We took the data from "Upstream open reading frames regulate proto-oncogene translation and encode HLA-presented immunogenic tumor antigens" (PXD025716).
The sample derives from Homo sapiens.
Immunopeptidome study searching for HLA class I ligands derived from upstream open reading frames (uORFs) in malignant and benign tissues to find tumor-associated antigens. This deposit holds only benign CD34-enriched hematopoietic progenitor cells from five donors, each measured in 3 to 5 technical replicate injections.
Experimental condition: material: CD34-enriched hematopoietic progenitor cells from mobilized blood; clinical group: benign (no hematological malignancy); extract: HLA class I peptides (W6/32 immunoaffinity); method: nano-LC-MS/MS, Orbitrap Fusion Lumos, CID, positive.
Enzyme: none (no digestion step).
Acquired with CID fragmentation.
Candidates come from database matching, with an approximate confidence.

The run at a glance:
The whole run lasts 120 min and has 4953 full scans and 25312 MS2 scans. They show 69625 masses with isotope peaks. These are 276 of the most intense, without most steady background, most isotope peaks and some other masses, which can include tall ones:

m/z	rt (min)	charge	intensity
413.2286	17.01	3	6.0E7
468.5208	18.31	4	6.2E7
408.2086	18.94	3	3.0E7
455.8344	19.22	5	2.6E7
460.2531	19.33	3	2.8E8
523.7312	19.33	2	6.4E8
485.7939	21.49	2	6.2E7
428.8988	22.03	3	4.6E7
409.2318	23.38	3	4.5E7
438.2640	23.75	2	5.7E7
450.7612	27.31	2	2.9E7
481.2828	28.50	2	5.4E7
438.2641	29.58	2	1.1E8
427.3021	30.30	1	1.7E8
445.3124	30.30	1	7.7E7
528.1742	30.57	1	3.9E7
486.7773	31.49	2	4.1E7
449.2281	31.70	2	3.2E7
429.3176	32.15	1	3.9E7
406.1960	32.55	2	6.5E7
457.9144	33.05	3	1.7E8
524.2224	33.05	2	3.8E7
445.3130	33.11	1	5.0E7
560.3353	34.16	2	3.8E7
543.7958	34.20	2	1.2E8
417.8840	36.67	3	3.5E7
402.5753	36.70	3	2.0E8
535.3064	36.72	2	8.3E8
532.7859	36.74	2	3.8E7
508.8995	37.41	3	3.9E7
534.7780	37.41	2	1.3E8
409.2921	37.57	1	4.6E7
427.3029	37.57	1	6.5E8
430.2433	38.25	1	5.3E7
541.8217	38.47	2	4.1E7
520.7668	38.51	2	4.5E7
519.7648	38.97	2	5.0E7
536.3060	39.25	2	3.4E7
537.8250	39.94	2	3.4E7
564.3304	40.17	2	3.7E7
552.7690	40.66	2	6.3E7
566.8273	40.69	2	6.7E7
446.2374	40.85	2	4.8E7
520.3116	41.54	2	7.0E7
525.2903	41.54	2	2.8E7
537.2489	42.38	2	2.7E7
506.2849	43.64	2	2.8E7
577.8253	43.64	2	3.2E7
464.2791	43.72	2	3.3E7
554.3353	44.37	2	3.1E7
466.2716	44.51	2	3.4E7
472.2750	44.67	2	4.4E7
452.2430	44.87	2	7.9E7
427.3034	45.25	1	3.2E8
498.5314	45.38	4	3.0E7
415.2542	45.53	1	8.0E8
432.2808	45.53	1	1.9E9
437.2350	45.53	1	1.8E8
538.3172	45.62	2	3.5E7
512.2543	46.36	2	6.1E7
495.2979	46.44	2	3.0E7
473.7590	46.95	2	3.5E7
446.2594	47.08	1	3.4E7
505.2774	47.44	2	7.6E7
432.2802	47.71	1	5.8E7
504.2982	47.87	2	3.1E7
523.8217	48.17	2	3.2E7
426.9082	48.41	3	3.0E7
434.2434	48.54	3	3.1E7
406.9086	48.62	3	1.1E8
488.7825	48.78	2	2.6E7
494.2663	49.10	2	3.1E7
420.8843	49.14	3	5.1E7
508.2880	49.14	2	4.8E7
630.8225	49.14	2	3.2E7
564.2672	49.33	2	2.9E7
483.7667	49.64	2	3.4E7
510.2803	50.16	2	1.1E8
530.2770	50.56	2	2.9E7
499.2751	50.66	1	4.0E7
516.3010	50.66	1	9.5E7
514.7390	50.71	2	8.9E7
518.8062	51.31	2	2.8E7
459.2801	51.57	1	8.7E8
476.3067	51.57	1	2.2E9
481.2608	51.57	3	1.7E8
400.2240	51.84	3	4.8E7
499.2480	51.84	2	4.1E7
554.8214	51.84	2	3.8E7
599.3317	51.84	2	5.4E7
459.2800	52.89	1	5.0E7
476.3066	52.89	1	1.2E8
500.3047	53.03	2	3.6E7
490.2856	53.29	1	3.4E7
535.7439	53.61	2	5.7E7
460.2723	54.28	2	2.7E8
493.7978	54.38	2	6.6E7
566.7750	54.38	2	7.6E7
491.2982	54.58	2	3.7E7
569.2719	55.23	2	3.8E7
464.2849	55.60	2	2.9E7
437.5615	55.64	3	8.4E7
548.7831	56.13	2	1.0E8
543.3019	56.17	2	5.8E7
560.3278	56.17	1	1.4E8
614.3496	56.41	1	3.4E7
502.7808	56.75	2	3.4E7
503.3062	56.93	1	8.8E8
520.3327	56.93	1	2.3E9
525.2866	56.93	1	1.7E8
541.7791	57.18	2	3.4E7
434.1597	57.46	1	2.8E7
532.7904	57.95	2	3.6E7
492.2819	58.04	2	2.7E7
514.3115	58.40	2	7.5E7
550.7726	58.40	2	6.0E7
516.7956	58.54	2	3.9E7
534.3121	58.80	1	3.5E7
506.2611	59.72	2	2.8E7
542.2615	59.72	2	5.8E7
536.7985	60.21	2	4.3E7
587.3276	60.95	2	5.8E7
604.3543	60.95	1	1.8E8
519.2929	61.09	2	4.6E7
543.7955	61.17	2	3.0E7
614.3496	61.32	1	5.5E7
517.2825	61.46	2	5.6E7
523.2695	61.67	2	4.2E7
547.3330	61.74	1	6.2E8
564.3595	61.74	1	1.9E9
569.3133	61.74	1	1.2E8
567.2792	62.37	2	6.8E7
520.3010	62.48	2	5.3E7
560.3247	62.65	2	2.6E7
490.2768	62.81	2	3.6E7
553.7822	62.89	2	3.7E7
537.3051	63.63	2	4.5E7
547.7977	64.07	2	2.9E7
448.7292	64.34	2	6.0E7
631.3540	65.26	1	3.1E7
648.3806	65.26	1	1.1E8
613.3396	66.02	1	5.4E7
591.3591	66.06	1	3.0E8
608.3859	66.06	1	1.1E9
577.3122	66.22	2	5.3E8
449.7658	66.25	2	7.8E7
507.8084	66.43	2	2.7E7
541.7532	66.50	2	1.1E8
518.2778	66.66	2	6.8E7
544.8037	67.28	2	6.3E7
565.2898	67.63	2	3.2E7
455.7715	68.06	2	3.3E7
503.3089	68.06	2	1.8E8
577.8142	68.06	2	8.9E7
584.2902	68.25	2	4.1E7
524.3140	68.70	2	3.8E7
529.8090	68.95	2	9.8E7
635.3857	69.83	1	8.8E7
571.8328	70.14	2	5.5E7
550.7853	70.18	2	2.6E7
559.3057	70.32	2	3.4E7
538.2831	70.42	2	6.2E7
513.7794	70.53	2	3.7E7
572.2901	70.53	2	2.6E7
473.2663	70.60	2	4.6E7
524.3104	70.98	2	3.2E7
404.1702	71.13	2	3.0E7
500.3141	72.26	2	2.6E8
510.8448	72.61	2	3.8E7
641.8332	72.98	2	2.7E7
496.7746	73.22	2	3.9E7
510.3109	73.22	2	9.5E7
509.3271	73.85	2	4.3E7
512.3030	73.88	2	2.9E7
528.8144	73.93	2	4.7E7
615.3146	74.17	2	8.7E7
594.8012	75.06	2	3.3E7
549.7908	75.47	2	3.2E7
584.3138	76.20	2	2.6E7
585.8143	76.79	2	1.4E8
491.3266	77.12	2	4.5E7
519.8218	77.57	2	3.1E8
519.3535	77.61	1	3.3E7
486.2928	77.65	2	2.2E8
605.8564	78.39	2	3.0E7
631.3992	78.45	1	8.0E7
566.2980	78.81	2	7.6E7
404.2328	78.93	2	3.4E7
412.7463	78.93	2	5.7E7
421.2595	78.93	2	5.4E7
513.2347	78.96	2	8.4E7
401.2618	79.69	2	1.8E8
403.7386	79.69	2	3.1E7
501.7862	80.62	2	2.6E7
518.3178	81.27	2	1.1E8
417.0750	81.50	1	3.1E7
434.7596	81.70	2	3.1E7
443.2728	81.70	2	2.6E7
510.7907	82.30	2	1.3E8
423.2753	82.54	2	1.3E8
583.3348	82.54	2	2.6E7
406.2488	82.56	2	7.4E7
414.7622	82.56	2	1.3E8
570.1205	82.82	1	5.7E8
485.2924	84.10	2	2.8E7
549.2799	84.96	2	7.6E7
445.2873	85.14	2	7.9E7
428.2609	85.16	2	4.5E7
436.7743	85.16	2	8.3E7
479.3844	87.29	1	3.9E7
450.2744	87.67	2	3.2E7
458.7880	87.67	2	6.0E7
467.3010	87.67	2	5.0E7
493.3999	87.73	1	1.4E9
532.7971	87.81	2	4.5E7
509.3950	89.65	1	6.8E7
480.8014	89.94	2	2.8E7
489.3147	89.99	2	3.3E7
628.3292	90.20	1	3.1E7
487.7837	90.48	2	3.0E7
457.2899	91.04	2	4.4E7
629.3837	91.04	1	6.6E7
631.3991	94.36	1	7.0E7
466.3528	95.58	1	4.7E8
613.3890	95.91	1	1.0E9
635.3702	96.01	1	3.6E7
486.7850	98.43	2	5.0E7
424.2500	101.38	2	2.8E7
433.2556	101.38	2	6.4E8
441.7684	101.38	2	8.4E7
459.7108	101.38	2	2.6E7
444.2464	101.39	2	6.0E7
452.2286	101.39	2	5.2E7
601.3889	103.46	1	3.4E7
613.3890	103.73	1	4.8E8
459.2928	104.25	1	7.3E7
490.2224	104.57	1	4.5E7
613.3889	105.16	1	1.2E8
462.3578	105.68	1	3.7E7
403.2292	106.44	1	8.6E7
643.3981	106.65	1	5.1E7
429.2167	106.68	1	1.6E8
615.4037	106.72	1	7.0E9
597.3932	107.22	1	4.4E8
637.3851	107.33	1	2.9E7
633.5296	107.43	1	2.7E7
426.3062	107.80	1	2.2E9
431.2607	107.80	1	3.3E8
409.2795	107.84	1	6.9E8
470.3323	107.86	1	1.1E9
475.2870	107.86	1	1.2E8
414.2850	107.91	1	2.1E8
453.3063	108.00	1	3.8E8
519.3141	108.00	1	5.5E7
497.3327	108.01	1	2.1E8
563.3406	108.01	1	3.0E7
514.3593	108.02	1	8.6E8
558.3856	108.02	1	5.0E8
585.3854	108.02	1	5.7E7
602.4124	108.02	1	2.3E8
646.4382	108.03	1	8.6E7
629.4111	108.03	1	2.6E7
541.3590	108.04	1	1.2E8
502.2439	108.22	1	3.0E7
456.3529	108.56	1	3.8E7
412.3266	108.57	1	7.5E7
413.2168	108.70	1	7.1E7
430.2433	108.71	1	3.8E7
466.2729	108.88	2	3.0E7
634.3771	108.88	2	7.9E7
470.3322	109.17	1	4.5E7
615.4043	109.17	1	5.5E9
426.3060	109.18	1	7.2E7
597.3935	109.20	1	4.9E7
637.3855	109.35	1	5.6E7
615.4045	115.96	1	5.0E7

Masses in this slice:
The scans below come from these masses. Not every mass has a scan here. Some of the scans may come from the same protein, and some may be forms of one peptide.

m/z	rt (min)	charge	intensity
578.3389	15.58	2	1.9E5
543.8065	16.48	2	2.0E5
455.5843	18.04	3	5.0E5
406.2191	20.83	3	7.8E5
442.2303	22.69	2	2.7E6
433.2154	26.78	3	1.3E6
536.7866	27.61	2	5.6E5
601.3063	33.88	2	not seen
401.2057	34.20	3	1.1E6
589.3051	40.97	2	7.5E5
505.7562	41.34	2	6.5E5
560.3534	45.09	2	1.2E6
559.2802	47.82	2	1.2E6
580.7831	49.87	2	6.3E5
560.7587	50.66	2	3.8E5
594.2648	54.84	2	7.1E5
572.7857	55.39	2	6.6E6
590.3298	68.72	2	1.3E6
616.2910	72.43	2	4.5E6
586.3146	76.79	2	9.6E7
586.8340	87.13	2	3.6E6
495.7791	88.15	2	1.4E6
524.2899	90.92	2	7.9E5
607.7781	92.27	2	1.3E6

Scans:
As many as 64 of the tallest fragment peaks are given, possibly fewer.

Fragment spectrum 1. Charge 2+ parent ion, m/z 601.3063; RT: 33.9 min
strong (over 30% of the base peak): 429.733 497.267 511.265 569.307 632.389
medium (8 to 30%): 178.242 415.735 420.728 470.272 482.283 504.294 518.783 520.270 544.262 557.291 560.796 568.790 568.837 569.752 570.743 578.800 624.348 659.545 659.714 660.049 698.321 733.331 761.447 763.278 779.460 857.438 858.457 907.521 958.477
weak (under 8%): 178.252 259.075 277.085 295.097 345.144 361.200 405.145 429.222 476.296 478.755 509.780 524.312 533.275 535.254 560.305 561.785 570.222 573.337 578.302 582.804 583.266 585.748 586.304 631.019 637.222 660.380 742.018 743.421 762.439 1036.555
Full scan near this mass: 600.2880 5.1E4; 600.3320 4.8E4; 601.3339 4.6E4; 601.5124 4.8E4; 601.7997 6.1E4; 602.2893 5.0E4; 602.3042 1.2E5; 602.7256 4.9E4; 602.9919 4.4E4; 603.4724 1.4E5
Peak labels: 295.10 -> y2, 570.22 -> y4, 698.32 -> y5, 958.48 -> y7, 504.29 -> b4, 632.39 -> b5, 779.46 -> b6, 907.52 -> b7, 1036.56 -> b8, 518.78 -> b8^2, 277.09 -> y2-H2O, 405.15 -> y3-H2O, 761.45 -> b6-H2O, 762.44 -> b6-NH3, 509.78 -> b8-H2O^2, 476.30 -> a4, 569.31 -> p-CH4SO^2
Rank 1: SRFIKFQEM(+15.99), probability 0.99
Protein: DNA replication licensing factor MCM7 (MCM7, P33993)

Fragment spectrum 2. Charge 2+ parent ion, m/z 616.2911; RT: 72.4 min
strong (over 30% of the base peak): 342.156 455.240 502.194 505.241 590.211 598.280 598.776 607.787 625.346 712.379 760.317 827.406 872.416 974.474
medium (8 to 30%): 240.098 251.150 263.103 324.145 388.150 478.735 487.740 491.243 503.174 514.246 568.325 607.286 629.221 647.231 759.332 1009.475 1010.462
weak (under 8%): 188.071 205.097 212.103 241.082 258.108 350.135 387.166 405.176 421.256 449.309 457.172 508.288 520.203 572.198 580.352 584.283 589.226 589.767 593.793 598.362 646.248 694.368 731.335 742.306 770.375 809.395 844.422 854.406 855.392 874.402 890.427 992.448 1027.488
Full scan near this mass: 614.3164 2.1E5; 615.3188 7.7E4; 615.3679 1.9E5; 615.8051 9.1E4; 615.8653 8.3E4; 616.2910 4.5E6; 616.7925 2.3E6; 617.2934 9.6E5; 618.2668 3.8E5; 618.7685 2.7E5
Peak labels: 205.10 -> y1, 342.16 -> y2, 455.24 -> y3, 568.33 -> y4, 625.35 -> y5, 712.38 -> y6, 827.41 -> y7, 974.47 -> y8, 487.74 -> y8^2, 258.11 -> b2, 405.18 -> b3, 520.20 -> b4, 890.43 -> b8, 1027.49 -> b9, 514.25 -> b9^2, 324.15 -> y2-H2O, 694.37 -> y6-H2O, 809.40 -> y7-H2O, 478.74 -> y8-H2O^2, 240.10 -> b2-H2O, 241.08 -> b2-NH3, 387.17 -> b3-H2O, 388.15 -> b3-NH3, 502.19 -> b4-H2O, 503.17 -> b4-NH3, 589.23 -> b5-H2O, 590.21 -> b5-NH3, 646.25 -> b6-H2O, 647.23 -> b6-NH3, 759.33 -> b7-H2O, 760.32 -> b7-NH3, 872.42 -> b8-H2O, 1009.48 -> b9-H2O, 1010.46 -> b9-NH3, 505.24 -> b9-H2O^2, 607.29 -> p-H2O^2, 251.15 -> internal-LH, 263.10 -> internal-FD, 350.14 -> internal-FDS, 421.26 -> internal-GLLH
Rank 1: QEFDSGLLHW, probability 0.99
Protein: AT-rich interactive domain-containing protein 1A (ARID1A, O14497)

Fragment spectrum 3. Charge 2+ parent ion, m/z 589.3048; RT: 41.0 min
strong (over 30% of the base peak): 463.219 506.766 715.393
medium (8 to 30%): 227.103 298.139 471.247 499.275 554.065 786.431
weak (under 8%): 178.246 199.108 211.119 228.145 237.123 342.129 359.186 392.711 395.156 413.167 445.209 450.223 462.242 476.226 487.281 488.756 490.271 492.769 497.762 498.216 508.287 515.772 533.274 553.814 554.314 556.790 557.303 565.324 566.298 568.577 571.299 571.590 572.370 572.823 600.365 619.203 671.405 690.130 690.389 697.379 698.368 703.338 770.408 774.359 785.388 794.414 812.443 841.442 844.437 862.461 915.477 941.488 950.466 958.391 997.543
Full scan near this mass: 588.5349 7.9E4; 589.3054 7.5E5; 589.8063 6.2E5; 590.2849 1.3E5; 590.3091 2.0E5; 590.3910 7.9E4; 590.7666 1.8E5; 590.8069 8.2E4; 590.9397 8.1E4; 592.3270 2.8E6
Peak labels: 237.12 -> y2, 463.22 -> y4, 950.47 -> y8, 228.15 -> b2, 359.19 -> b3, 487.28 -> b4, 600.37 -> b5, 715.39 -> b6, 812.44 -> b7, 941.49 -> b8, 471.25 -> b8^2, 506.77 -> b9^2, 445.21 -> y4-H2O, 211.12 -> b2-NH3, 697.38 -> b6-H2O, 698.37 -> b6-NH3, 462.24 -> b8-H2O^2, 497.76 -> b9-H2O^2, 572.37 -> a5, 199.11 -> internal-PE-CO, 227.10 -> internal-PE, 298.14 -> internal-PEA, 342.13 -> internal-DPE, 413.17 -> internal-DPEA
Rank 1: ARMKIDPEAF, probability 0.99
Protein: Stalled ribosome sensor GCN1 (GCN1, Q92616)

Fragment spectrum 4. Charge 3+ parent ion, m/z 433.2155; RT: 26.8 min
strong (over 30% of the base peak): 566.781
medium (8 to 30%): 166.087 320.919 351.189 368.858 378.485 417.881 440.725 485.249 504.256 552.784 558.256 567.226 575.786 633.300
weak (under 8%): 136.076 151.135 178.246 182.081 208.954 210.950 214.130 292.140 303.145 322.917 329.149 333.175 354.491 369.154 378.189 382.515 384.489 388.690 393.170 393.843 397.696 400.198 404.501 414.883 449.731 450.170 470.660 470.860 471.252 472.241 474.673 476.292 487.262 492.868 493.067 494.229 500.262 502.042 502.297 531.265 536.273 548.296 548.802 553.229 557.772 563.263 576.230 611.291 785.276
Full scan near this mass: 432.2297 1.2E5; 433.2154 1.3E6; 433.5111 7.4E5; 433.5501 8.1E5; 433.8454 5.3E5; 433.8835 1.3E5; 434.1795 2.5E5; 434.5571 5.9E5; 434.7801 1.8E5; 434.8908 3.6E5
Peak labels: 166.09 -> y1, 329.15 -> y2, 333.18 -> y5^2, 397.70 -> y6^2, 504.26 -> b4, 633.30 -> b5, 449.73 -> b7^2, 485.25 -> b8^2, 566.78 -> b9^2, 388.69 -> y6-H2O^2, 440.73 -> b7-H2O^2, 557.77 -> b9-H2O^2, 500.26 -> internal-KHAY, 136.08 -> immonium Y
Rank 1: ARFEEKHAYF, probability 0.99
Protein: Crooked neck-like protein 1 (CRNKL1, Q9BZJ0)

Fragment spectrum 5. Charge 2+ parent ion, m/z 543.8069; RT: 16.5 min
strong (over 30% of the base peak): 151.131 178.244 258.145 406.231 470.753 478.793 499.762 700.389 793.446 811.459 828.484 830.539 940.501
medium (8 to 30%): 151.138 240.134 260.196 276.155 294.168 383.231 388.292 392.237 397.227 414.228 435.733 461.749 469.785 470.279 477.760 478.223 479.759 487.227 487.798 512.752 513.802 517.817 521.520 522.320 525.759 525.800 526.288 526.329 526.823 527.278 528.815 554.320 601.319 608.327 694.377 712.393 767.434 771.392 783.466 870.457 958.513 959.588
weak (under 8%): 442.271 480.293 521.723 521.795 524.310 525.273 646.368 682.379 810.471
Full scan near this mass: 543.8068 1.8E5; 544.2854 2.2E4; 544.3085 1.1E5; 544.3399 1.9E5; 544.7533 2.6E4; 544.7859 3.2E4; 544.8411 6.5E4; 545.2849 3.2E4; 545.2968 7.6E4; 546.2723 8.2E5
Peak labels: 276.16 -> y2, 793.45 -> y7, 397.23 -> y7^2, 294.17 -> b2, 554.32 -> b4, 712.39 -> b6, 811.46 -> b7, 406.23 -> b7^2, 940.50 -> b8, 470.75 -> b8^2, 258.15 -> y2-H2O, 694.38 -> b6-H2O, 461.75 -> b8-H2O^2, 526.33 -> a4, 783.47 -> a7
Rank 1: HRFLGTVEK, probability 0.99
Protein: Cold shock domain-containing protein E1 (CSDE1, O75534)

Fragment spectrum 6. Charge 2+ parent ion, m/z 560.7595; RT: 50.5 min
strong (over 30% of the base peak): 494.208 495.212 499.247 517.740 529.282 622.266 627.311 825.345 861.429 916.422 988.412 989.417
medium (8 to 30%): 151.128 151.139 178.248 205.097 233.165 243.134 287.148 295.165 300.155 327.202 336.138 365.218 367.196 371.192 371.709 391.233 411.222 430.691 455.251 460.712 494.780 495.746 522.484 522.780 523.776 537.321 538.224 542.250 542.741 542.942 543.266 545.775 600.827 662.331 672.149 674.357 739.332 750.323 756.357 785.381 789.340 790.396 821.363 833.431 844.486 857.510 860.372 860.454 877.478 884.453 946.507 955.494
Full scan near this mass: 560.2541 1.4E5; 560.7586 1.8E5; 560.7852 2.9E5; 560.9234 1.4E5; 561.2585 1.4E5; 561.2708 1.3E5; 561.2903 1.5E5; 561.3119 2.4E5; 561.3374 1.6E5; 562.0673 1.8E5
Peak labels: 205.10 -> y1, 336.14 -> y2, 494.21 -> y4, 622.27 -> y5, 750.32 -> y6, 821.36 -> y7, 300.16 -> b3, 371.19 -> b4, 499.25 -> b5, 627.31 -> b6, 785.38 -> b8, 916.42 -> b9
Rank 1: AEVAQQGTMW, probability 0.99
Protein: AT-rich interactive domain-containing protein 1A (ARID1A, O14497)

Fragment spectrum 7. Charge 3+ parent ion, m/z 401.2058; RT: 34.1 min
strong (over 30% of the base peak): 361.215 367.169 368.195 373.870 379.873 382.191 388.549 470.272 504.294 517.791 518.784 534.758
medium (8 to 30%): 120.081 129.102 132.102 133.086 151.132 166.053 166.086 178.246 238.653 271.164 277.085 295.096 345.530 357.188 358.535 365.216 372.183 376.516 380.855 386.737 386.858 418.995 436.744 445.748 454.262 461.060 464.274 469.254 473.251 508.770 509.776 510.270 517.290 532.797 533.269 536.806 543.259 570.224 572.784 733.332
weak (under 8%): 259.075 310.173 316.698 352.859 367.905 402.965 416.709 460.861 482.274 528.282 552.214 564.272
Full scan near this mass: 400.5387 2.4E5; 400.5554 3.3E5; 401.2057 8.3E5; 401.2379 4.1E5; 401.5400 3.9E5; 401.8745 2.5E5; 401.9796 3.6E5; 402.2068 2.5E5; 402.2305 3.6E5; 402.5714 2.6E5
The same neutral mass as scan 1, at another charge and at about the same time. Shared peaks include that scan's b4, b8^2, y2 and y4.
Peak labels: 166.05 -> y1, 295.10 -> y2, 570.22 -> y4, 504.29 -> b4, 316.70 -> b5^2, 454.26 -> b7^2, 518.78 -> b8^2, 277.09 -> y2-H2O, 552.21 -> y4-H2O, 445.75 -> b7-NH3^2, 509.78 -> b8-H2O^2, 510.27 -> b8-NH3^2, 379.87 -> p-CH4SO^3, 533.27 -> internal-KFQE, 120.08 -> immonium F
Rank 1: SRFIKFQEM(+15.99), probability 0.99
Protein: DNA replication licensing factor MCM7 (MCM7, P33993)

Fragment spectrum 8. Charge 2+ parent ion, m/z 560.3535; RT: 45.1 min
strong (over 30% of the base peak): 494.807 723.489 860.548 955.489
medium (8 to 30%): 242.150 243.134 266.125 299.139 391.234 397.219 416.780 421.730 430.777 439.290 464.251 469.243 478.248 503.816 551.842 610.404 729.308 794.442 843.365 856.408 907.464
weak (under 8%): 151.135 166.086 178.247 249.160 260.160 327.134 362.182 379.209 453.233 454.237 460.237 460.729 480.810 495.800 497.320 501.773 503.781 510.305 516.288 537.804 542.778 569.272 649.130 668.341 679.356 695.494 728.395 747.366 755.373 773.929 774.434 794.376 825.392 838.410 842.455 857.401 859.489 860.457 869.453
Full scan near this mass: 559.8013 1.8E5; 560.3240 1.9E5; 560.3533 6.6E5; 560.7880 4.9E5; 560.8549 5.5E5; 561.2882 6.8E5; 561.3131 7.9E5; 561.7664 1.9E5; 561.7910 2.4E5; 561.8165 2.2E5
Peak labels: 260.16 -> y2, 397.22 -> y3, 510.31 -> y4, 503.82 -> y8^2, 497.32 -> b4, 610.40 -> b5, 723.49 -> b6, 860.55 -> b7, 430.78 -> b7^2, 494.81 -> b8^2, 242.15 -> y2-H2O, 243.13 -> y2-NH3, 379.21 -> y3-H2O, 695.49 -> a6, 551.84 -> p-NH3^2, 266.13 -> internal-HQ
Rank 1: IRNILLHQL, probability 0.99
Protein: 2'-5'-oligoadenylate synthase 2 (OAS2, P29728)
Likely interfering peptide: YYNKVSTVF, charge 2, m/z 560.79; its peaks: 166.09 -> y1, 327.13 -> b2, 453.23 -> y4, 569.27 -> b4, 668.34 -> b5, 755.37 -> b6, 794.44 -> y7, 955.49 -> b8

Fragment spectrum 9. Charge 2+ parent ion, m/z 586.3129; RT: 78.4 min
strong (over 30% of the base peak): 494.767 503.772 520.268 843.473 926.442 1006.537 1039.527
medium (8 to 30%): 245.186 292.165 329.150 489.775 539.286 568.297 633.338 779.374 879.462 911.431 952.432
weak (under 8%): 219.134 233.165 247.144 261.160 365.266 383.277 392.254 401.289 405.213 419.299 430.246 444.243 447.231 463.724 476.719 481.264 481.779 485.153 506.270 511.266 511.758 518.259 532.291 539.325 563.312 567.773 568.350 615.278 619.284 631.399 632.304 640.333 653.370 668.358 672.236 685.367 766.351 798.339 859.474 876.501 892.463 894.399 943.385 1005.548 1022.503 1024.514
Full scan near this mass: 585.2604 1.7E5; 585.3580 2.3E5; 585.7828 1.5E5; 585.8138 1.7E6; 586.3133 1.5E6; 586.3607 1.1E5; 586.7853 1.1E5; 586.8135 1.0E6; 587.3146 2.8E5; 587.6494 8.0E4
Peak labels: 329.15 -> y2, 539.29 -> y4, 640.33 -> y5, 532.29 -> b4, 633.34 -> b5, 843.47 -> b7, 1006.54 -> b8, 503.77 -> b8^2, 494.77 -> b8-H2O^2
Rank 1: FRLDTPLYF, probability 0.95
Protein: Prolyl 3-hydroxylase 1 (P3H1, Q32P28)
Likely interfering peptide: KYPENFFLL, charge 2, m/z 585.81; its peaks: 245.19 -> y2, 292.17 -> b2, 392.25 -> y3, 518.26 -> b4, 539.33 -> y4, 632.30 -> b5, 653.37 -> y5, 779.37 -> b6, 879.46 -> y7, 926.44 -> b7, 1039.53 -> b8

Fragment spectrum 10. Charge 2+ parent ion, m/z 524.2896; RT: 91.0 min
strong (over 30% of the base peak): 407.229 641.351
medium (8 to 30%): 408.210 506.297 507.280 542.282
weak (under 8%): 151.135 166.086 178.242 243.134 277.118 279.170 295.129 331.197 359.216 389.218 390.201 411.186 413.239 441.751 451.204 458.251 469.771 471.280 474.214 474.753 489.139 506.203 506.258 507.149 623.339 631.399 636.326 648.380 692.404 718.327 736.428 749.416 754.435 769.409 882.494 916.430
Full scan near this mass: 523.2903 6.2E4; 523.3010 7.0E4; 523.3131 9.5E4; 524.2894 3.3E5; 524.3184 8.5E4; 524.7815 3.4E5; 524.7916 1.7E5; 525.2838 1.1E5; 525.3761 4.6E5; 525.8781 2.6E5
Peak labels: 166.09 -> y1, 279.17 -> y2, 407.23 -> y3, 506.30 -> y4, 542.28 -> b5, 641.35 -> b6, 769.41 -> b7, 882.49 -> b8, 389.22 -> y3-H2O, 390.20 -> y3-NH3, 411.19 -> b4-H2O, 623.34 -> b6-H2O, 413.24 -> internal-EVAL
Rank 1: EEVALVQLF, probability 0.99
Protein: V-type proton ATPase 116 kDa subunit a 3 (TCIRG1, Q13488)

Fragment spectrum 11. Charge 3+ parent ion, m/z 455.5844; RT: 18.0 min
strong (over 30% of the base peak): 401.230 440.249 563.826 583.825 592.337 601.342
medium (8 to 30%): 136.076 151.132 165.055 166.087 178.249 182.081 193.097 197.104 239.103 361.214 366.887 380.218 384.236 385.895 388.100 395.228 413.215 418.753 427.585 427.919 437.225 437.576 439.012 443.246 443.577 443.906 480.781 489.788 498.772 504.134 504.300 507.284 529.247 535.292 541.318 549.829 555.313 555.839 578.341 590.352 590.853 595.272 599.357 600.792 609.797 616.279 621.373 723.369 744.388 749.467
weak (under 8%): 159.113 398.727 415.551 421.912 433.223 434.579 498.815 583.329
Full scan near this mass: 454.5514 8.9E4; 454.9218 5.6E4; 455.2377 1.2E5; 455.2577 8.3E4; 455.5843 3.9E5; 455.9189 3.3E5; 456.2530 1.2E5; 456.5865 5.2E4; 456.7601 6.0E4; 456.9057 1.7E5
Peak labels: 182.08 -> y1, 239.10 -> y2, 621.37 -> y5, 749.47 -> y6, 418.75 -> y7^2, 529.25 -> b5, 616.28 -> b6, 507.28 -> b9^2, 563.83 -> b10^2, 592.34 -> b11^2, 197.10 -> b2-NH3, 498.77 -> b9-NH3^2, 555.31 -> b10-NH3^2, 583.33 -> b11-H2O^2, 583.83 -> b11-NH3^2, 136.08 -> immonium Y
Rank 1: GRNSNSKRLLGY, probability 0.99
Protein: Cold shock domain-containing protein E1 (CSDE1, O75534)

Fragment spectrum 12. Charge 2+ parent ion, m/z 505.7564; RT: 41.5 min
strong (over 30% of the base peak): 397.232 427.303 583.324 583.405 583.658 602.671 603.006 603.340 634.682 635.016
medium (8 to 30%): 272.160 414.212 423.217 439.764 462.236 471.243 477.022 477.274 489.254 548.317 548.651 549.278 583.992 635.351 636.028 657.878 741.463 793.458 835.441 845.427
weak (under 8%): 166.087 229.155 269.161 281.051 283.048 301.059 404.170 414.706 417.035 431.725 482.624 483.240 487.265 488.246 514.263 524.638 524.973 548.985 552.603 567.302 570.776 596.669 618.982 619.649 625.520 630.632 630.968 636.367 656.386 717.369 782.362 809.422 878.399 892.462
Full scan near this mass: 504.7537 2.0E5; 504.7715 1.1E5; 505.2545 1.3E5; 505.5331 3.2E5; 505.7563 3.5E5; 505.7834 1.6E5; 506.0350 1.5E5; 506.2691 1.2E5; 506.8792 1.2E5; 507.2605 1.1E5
Peak labels: 166.09 -> y1, 462.24 -> y4, 549.28 -> b5, 717.37 -> b7, 845.43 -> b8, 423.22 -> b8^2, 414.21 -> b8-H2O^2, 414.71 -> b8-NH3^2
Rank 1: SRGFTPAQF, probability 0.90
Protein: DNA replication licensing factor MCM7 (MCM7, P33993)

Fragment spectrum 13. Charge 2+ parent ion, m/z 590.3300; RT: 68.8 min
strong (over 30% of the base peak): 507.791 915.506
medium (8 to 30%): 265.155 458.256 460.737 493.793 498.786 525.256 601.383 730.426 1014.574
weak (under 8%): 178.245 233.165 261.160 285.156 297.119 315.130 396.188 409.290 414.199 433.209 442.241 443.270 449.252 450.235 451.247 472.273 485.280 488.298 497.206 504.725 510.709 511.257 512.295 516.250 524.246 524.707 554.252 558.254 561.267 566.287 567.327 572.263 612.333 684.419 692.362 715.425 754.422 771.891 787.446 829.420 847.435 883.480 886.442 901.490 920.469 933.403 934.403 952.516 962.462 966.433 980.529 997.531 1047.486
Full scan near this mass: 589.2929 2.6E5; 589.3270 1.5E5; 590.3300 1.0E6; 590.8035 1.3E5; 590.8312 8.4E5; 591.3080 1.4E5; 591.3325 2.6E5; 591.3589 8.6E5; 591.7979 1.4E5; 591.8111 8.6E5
Peak labels: 265.16 -> y2, 450.24 -> y4, 692.36 -> y6, 952.52 -> y8, 488.30 -> b4, 601.38 -> b5, 730.43 -> b6, 787.45 -> b7, 915.51 -> b8, 458.26 -> b8^2, 1014.57 -> b9, 507.79 -> b9^2, 433.21 -> y4-NH3, 561.27 -> y5-H2O, 449.25 -> b8-H2O^2, 498.79 -> b9-H2O^2, 233.17 -> internal-FL-CO, 261.16 -> internal-FL, 285.16 -> internal-GQV, 297.12 -> internal-EGQ-H2O, 315.13 -> internal-EGQ, 414.20 -> internal-EGQV
Rank 1: ARFLLEGQVF, probability 0.99
Protein: Probable ATP-dependent RNA helicase DHX37 (DHX37, Q8IY37)

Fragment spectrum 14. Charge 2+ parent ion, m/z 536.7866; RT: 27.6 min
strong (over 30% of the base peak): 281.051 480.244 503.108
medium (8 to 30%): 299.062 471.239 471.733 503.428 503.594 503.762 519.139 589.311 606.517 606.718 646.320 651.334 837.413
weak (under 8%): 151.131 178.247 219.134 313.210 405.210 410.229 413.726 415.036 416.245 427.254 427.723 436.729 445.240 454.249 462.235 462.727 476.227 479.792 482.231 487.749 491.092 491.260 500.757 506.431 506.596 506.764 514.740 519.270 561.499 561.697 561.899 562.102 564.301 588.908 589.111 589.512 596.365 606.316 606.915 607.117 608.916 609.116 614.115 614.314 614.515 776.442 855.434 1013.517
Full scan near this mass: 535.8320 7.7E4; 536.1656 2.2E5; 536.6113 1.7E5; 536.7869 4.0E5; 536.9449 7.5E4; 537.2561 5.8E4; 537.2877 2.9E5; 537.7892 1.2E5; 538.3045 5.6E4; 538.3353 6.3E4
Peak labels: 219.13 -> y2, 405.21 -> y3, 646.32 -> y6, 313.21 -> b2, 427.25 -> b3, 427.72 -> b7^2, 471.24 -> b8^2, 410.23 -> b3-NH3, 564.30 -> b5-NH3, 651.33 -> b6-NH3, 837.41 -> b7-NH3, 462.24 -> b8-H2O^2, 462.73 -> b8-NH3^2
Rank 1: RRNPGSWSL, probability 0.99
Protein: Zinc finger protein 324A (ZNF324, O75467)

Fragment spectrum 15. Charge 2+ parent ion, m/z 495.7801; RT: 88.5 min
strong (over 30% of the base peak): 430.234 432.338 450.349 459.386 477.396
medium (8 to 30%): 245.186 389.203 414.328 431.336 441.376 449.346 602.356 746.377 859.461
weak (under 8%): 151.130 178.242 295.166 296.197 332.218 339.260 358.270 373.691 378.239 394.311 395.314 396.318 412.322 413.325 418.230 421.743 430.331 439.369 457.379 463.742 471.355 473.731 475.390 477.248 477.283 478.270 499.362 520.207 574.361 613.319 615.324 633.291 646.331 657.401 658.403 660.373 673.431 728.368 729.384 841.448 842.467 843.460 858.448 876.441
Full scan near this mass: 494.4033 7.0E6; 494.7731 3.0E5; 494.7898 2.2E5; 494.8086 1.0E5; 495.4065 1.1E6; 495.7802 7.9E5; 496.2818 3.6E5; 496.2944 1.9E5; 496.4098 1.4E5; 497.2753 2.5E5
Peak labels: 245.19 -> y2, 358.27 -> y3, 574.36 -> y5, 633.29 -> b6, 746.38 -> b7, 859.46 -> b8, 728.37 -> b7-H2O, 841.45 -> b8-H2O
Rank 1: SLTDLCIII, probability 0.85
Protein: Leucine-rich repeat-containing protein 38 (LRRC38, Q5VT99)

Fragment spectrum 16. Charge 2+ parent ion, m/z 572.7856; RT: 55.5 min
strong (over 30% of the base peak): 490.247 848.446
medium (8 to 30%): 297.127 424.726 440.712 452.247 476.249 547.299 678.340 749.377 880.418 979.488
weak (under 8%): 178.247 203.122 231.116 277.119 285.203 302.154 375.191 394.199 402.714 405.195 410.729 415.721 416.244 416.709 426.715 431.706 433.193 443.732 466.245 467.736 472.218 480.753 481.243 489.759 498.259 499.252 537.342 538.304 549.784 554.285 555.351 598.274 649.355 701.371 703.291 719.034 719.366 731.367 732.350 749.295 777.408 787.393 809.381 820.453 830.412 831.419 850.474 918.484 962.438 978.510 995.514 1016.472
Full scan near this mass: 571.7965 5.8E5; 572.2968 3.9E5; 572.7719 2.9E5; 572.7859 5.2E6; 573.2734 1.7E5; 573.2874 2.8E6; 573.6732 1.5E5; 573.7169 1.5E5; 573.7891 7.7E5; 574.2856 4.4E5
Peak labels: 297.13 -> y2, 598.27 -> y5, 1016.47 -> y8, 285.20 -> b2, 547.30 -> b4, 678.34 -> b5, 749.38 -> b6, 375.19 -> b6^2, 848.45 -> b7, 424.73 -> b7^2, 979.49 -> b8, 490.25 -> b8^2, 731.37 -> b6-H2O, 732.35 -> b6-NH3, 831.42 -> b7-NH3, 415.72 -> b7-H2O^2, 481.24 -> b8-H2O^2, 820.45 -> a7, 203.12 -> internal-VM-CO, 231.12 -> internal-VM, 302.15 -> internal-MAV, 433.19 -> internal-MAVM
Rank 1: KRFDMAVMF, probability 0.99
Protein: RNA polymerase II-associated protein 3 (RPAP3, Q9H6T3)

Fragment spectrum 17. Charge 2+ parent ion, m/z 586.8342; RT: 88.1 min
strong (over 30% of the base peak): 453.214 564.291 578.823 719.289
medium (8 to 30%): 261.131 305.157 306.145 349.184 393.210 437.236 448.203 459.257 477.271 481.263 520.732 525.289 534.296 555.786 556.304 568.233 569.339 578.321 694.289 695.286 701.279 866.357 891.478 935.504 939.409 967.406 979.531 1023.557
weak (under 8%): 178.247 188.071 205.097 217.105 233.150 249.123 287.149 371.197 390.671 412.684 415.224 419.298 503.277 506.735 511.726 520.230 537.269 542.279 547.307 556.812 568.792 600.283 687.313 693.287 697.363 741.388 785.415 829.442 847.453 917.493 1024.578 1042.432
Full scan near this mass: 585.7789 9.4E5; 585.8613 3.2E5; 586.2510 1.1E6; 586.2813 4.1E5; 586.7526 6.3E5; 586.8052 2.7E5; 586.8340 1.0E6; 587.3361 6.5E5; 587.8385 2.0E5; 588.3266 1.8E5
Peak labels: no ion series assigned
Rank 1: unidentified

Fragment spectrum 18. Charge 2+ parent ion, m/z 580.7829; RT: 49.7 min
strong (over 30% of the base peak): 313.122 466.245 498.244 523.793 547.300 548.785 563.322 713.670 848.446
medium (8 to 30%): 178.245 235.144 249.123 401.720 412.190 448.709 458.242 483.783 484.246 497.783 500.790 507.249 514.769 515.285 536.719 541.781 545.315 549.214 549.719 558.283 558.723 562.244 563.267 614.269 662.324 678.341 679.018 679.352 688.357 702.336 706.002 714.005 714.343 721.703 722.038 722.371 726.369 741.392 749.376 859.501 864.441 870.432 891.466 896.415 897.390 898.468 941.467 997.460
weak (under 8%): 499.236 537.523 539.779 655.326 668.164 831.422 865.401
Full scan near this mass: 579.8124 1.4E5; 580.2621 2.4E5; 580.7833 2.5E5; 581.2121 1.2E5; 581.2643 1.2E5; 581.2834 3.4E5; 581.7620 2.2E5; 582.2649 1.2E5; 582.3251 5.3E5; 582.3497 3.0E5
Relative to scan 16, the neutral mass is about 15.99 Da heavier. Recurring here: scan 16's b4, b5, b6 and b7. Shifted by that mass, divided by the ion's charge: that scan's b8^2 to 498.24, y2 to 313.12, y5 to 614.27.
Peak labels: 313.12 -> y2, 412.19 -> y3, 614.27 -> y5, 547.30 -> b4, 678.34 -> b5, 749.38 -> b6, 848.45 -> b7, 498.24 -> b8^2, 249.12 -> y2-CH4SO, 831.42 -> b7-NH3, 548.79 -> p-CH4SO^2
Rank 1: KRFDMAVM(+15.99)F, probability 0.99
Protein: RNA polymerase II-associated protein 3 (RPAP3, Q9H6T3)

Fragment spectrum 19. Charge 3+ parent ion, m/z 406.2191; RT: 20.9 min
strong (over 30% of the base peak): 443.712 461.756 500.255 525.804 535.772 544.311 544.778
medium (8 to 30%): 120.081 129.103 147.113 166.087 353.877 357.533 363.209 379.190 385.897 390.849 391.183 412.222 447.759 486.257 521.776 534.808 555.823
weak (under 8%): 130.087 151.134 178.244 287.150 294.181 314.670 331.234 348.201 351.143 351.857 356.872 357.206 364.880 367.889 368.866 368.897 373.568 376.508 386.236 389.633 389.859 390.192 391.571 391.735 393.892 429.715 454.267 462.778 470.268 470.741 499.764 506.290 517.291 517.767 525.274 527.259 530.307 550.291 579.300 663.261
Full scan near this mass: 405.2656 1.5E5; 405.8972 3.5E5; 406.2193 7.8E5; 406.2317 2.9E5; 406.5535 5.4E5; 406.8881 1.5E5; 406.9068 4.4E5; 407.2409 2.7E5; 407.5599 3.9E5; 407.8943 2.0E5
Peak labels: 147.11 -> y1, 331.23 -> y3, 314.67 -> b4^2, 379.19 -> b5^2, 443.71 -> b6^2, 500.26 -> b7^2, 535.77 -> b8^2, 129.10 -> y1-H2O, 130.09 -> y1-NH3, 527.26 -> b8-NH3^2
Rank 1: RRWEEELAK, probability 0.99
Protein: Intermediate filament family orphan 2 (IFFO2, Q5TF58)

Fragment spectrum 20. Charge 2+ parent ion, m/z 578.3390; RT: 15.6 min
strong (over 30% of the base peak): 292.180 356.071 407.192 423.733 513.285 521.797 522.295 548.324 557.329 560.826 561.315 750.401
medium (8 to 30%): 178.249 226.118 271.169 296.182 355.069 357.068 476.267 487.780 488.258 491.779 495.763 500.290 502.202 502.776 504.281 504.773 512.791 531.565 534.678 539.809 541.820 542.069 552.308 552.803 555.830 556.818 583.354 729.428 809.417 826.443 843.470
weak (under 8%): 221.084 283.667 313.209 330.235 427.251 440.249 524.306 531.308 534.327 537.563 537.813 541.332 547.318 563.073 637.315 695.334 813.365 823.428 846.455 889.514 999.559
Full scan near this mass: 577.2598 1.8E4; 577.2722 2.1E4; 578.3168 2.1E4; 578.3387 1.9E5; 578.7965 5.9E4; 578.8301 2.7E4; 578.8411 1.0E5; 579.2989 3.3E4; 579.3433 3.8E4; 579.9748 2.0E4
Peak labels: 729.43 -> y6, 843.47 -> y7, 999.56 -> y8, 500.29 -> y8^2, 313.21 -> b2, 427.25 -> b3, 583.35 -> b4, 292.18 -> b4^2, 512.79 -> b8^2, 826.44 -> y7-NH3, 491.78 -> y8-NH3^2, 296.18 -> b2-NH3, 283.67 -> b4-NH3^2, 440.25 -> b7-NH3^2, 504.28 -> b8-NH3^2
Rank 1: RRNREIAQL, probability 0.99
Protein: Kinesin-like protein KIF21A (KIF21A, Q7Z4S6)

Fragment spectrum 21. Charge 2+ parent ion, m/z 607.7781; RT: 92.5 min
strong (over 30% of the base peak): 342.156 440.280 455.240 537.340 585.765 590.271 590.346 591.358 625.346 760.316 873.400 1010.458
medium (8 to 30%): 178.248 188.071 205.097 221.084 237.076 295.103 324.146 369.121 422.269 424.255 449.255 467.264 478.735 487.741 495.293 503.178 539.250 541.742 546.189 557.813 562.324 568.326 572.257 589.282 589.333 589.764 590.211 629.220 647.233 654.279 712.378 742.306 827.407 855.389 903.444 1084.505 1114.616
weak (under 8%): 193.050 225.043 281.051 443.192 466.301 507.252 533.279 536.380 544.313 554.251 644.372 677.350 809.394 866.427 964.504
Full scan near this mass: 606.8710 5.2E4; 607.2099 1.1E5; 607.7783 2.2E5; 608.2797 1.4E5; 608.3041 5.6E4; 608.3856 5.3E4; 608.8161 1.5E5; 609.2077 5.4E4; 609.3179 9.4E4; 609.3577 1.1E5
Compared with scan 2, this peptide measures about 17.03 Da lighter. Shared peaks include scan 2's y1, y2, y3, y4, y5, y6, y7 and y8^2. Shifted by that mass: that scan's b4 to 503.18, b8 to 873.40, b9 to 1010.46.
Peak labels: 205.10 -> y1, 342.16 -> y2, 455.24 -> y3, 568.33 -> y4, 625.35 -> y5, 712.38 -> y6, 827.41 -> y7, 487.74 -> y8^2, 503.18 -> b4, 590.21 -> b5, 647.23 -> b6, 760.32 -> b7, 873.40 -> b8, 1010.46 -> b9, 324.15 -> y2-H2O, 809.39 -> y7-H2O, 478.74 -> y8-H2O^2, 629.22 -> b6-H2O, 742.31 -> b7-H2O, 855.39 -> b8-H2O
Rank 1: (-17.03)-QEFDSGLLHW, probability 0.99
Protein: AT-rich interactive domain-containing protein 1A (ARID1A, O14497)

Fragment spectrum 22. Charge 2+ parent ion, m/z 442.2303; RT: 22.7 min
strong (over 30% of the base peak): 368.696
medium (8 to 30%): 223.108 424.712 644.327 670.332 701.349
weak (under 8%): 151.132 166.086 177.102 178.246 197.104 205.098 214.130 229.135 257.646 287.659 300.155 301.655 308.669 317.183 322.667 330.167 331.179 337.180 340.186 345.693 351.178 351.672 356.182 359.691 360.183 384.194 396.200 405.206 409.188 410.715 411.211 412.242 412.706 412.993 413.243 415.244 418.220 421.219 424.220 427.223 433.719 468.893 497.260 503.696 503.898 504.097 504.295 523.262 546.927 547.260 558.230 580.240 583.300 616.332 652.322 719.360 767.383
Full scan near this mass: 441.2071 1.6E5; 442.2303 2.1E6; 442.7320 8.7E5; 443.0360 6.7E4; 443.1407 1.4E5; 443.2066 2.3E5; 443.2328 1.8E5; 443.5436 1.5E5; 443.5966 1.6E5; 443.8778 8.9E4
Peak labels: 166.09 -> y1, 223.11 -> y2, 583.30 -> y5, 670.33 -> y6, 214.13 -> b2, 229.14 -> b4^2, 257.65 -> b5^2, 331.18 -> b6^2, 359.69 -> b7^2, 205.10 -> y2-H2O, 409.19 -> y4-H2O, 652.32 -> y6-H2O, 405.21 -> y7-NH3^2, 197.10 -> b2-NH3, 497.26 -> b5-NH3, 644.33 -> b6-NH3, 322.67 -> b6-NH3^2, 701.35 -> b7-NH3, 351.18 -> b7-NH3^2, 433.72 -> p-NH3^2, 418.22 -> internal-RGFG
Rank 1: GRSRGFGF, probability 0.99
Protein: Heterogeneous nuclear ribonucleoprotein D-like (HNRNPDL, O14979) (or a close relative)

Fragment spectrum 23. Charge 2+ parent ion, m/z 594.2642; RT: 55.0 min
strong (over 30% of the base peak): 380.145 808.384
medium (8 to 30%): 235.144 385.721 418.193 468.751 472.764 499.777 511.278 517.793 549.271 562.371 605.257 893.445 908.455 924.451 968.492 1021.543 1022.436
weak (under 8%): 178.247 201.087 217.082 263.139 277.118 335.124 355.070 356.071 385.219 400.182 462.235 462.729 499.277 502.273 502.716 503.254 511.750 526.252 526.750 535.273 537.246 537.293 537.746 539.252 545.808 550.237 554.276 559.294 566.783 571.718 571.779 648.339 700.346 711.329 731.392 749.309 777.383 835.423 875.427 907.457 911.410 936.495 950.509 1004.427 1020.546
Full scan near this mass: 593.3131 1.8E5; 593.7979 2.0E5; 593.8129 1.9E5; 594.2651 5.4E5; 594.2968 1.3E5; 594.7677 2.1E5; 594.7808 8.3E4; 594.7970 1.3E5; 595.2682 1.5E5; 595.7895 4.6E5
Peak labels: 526.25 -> y5, 711.33 -> y8, 808.38 -> y9, 217.08 -> b2, 380.15 -> b3, 605.26 -> b6, 749.31 -> b8, 1022.44 -> b11, 1004.43 -> b11-H2O
Rank 1: SEYPGAGSSSVF, probability 0.99
Protein: Phospholipase A and acyltransferase 4 (PLAAT4, Q9UL19)

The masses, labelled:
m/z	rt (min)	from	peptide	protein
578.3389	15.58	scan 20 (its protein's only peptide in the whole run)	RRNREIAQL	KIF21A (rests on one peptide)
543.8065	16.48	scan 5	HRFLGTVEK	CSDE1
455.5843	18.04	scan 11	GRNSNSKRLLGY	CSDE1
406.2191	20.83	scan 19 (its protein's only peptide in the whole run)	RRWEEELAK	IFFO2 (rests on one peptide)
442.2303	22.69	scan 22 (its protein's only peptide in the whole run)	GRSRGFGF	HNRNPDL (or a close relative) (rests on one peptide)
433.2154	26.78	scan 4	ARFEEKHAYF	CRNKL1
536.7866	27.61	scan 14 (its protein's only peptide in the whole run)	RRNPGSWSL	ZNF324 (rests on one peptide)
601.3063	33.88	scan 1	SRFIKFQEM(+15.99)	MCM7
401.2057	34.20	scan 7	SRFIKFQEM(+15.99)	MCM7
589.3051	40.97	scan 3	ARMKIDPEAF	GCN1
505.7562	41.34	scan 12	SRGFTPAQF	MCM7
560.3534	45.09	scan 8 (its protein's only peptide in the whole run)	IRNILLHQL	OAS2 (rests on one peptide)
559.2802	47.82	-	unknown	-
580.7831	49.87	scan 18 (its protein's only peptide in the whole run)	KRFDMAVM(+15.99)F	RPAP3 (rests on one peptide)
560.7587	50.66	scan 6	AEVAQQGTMW	ARID1A
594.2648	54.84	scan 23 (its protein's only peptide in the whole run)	SEYPGAGSSSVF	PLAAT4 (rests on one peptide)
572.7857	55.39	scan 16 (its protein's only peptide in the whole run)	KRFDMAVMF	RPAP3 (rests on one peptide)
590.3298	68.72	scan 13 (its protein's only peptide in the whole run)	ARFLLEGQVF	DHX37 (rests on one peptide)
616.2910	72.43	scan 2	QEFDSGLLHW	ARID1A
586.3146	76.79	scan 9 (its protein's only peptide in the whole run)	FRLDTPLYF	P3H1 (rests on one peptide)
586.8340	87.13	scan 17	unknown	-
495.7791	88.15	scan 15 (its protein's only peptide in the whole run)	SLTDLCIII	LRRC38 (rests on one peptide)
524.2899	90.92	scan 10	EEVALVQLF	TCIRG1
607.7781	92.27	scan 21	(-17.03)-QEFDSGLLHW	ARID1A

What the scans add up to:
- Scans 1, 7 and 12: 2 peptides of DNA replication licensing factor MCM7 (MCM7, P33993). These scans cover residues 227-235 and 686-694 of its 719 residues.
- Scans 2, 6 and 21: 2 peptides of AT-rich interactive domain-containing protein 1A (ARID1A, O14497). These scans cover residues 1489-1498 and 1835-1844 of its 2285 residues.
- Scans 5 and 11: 2 peptides of Cold shock domain-containing protein E1 (CSDE1, O75534). These scans cover residues 426-434 and 511-522 of its 798 residues.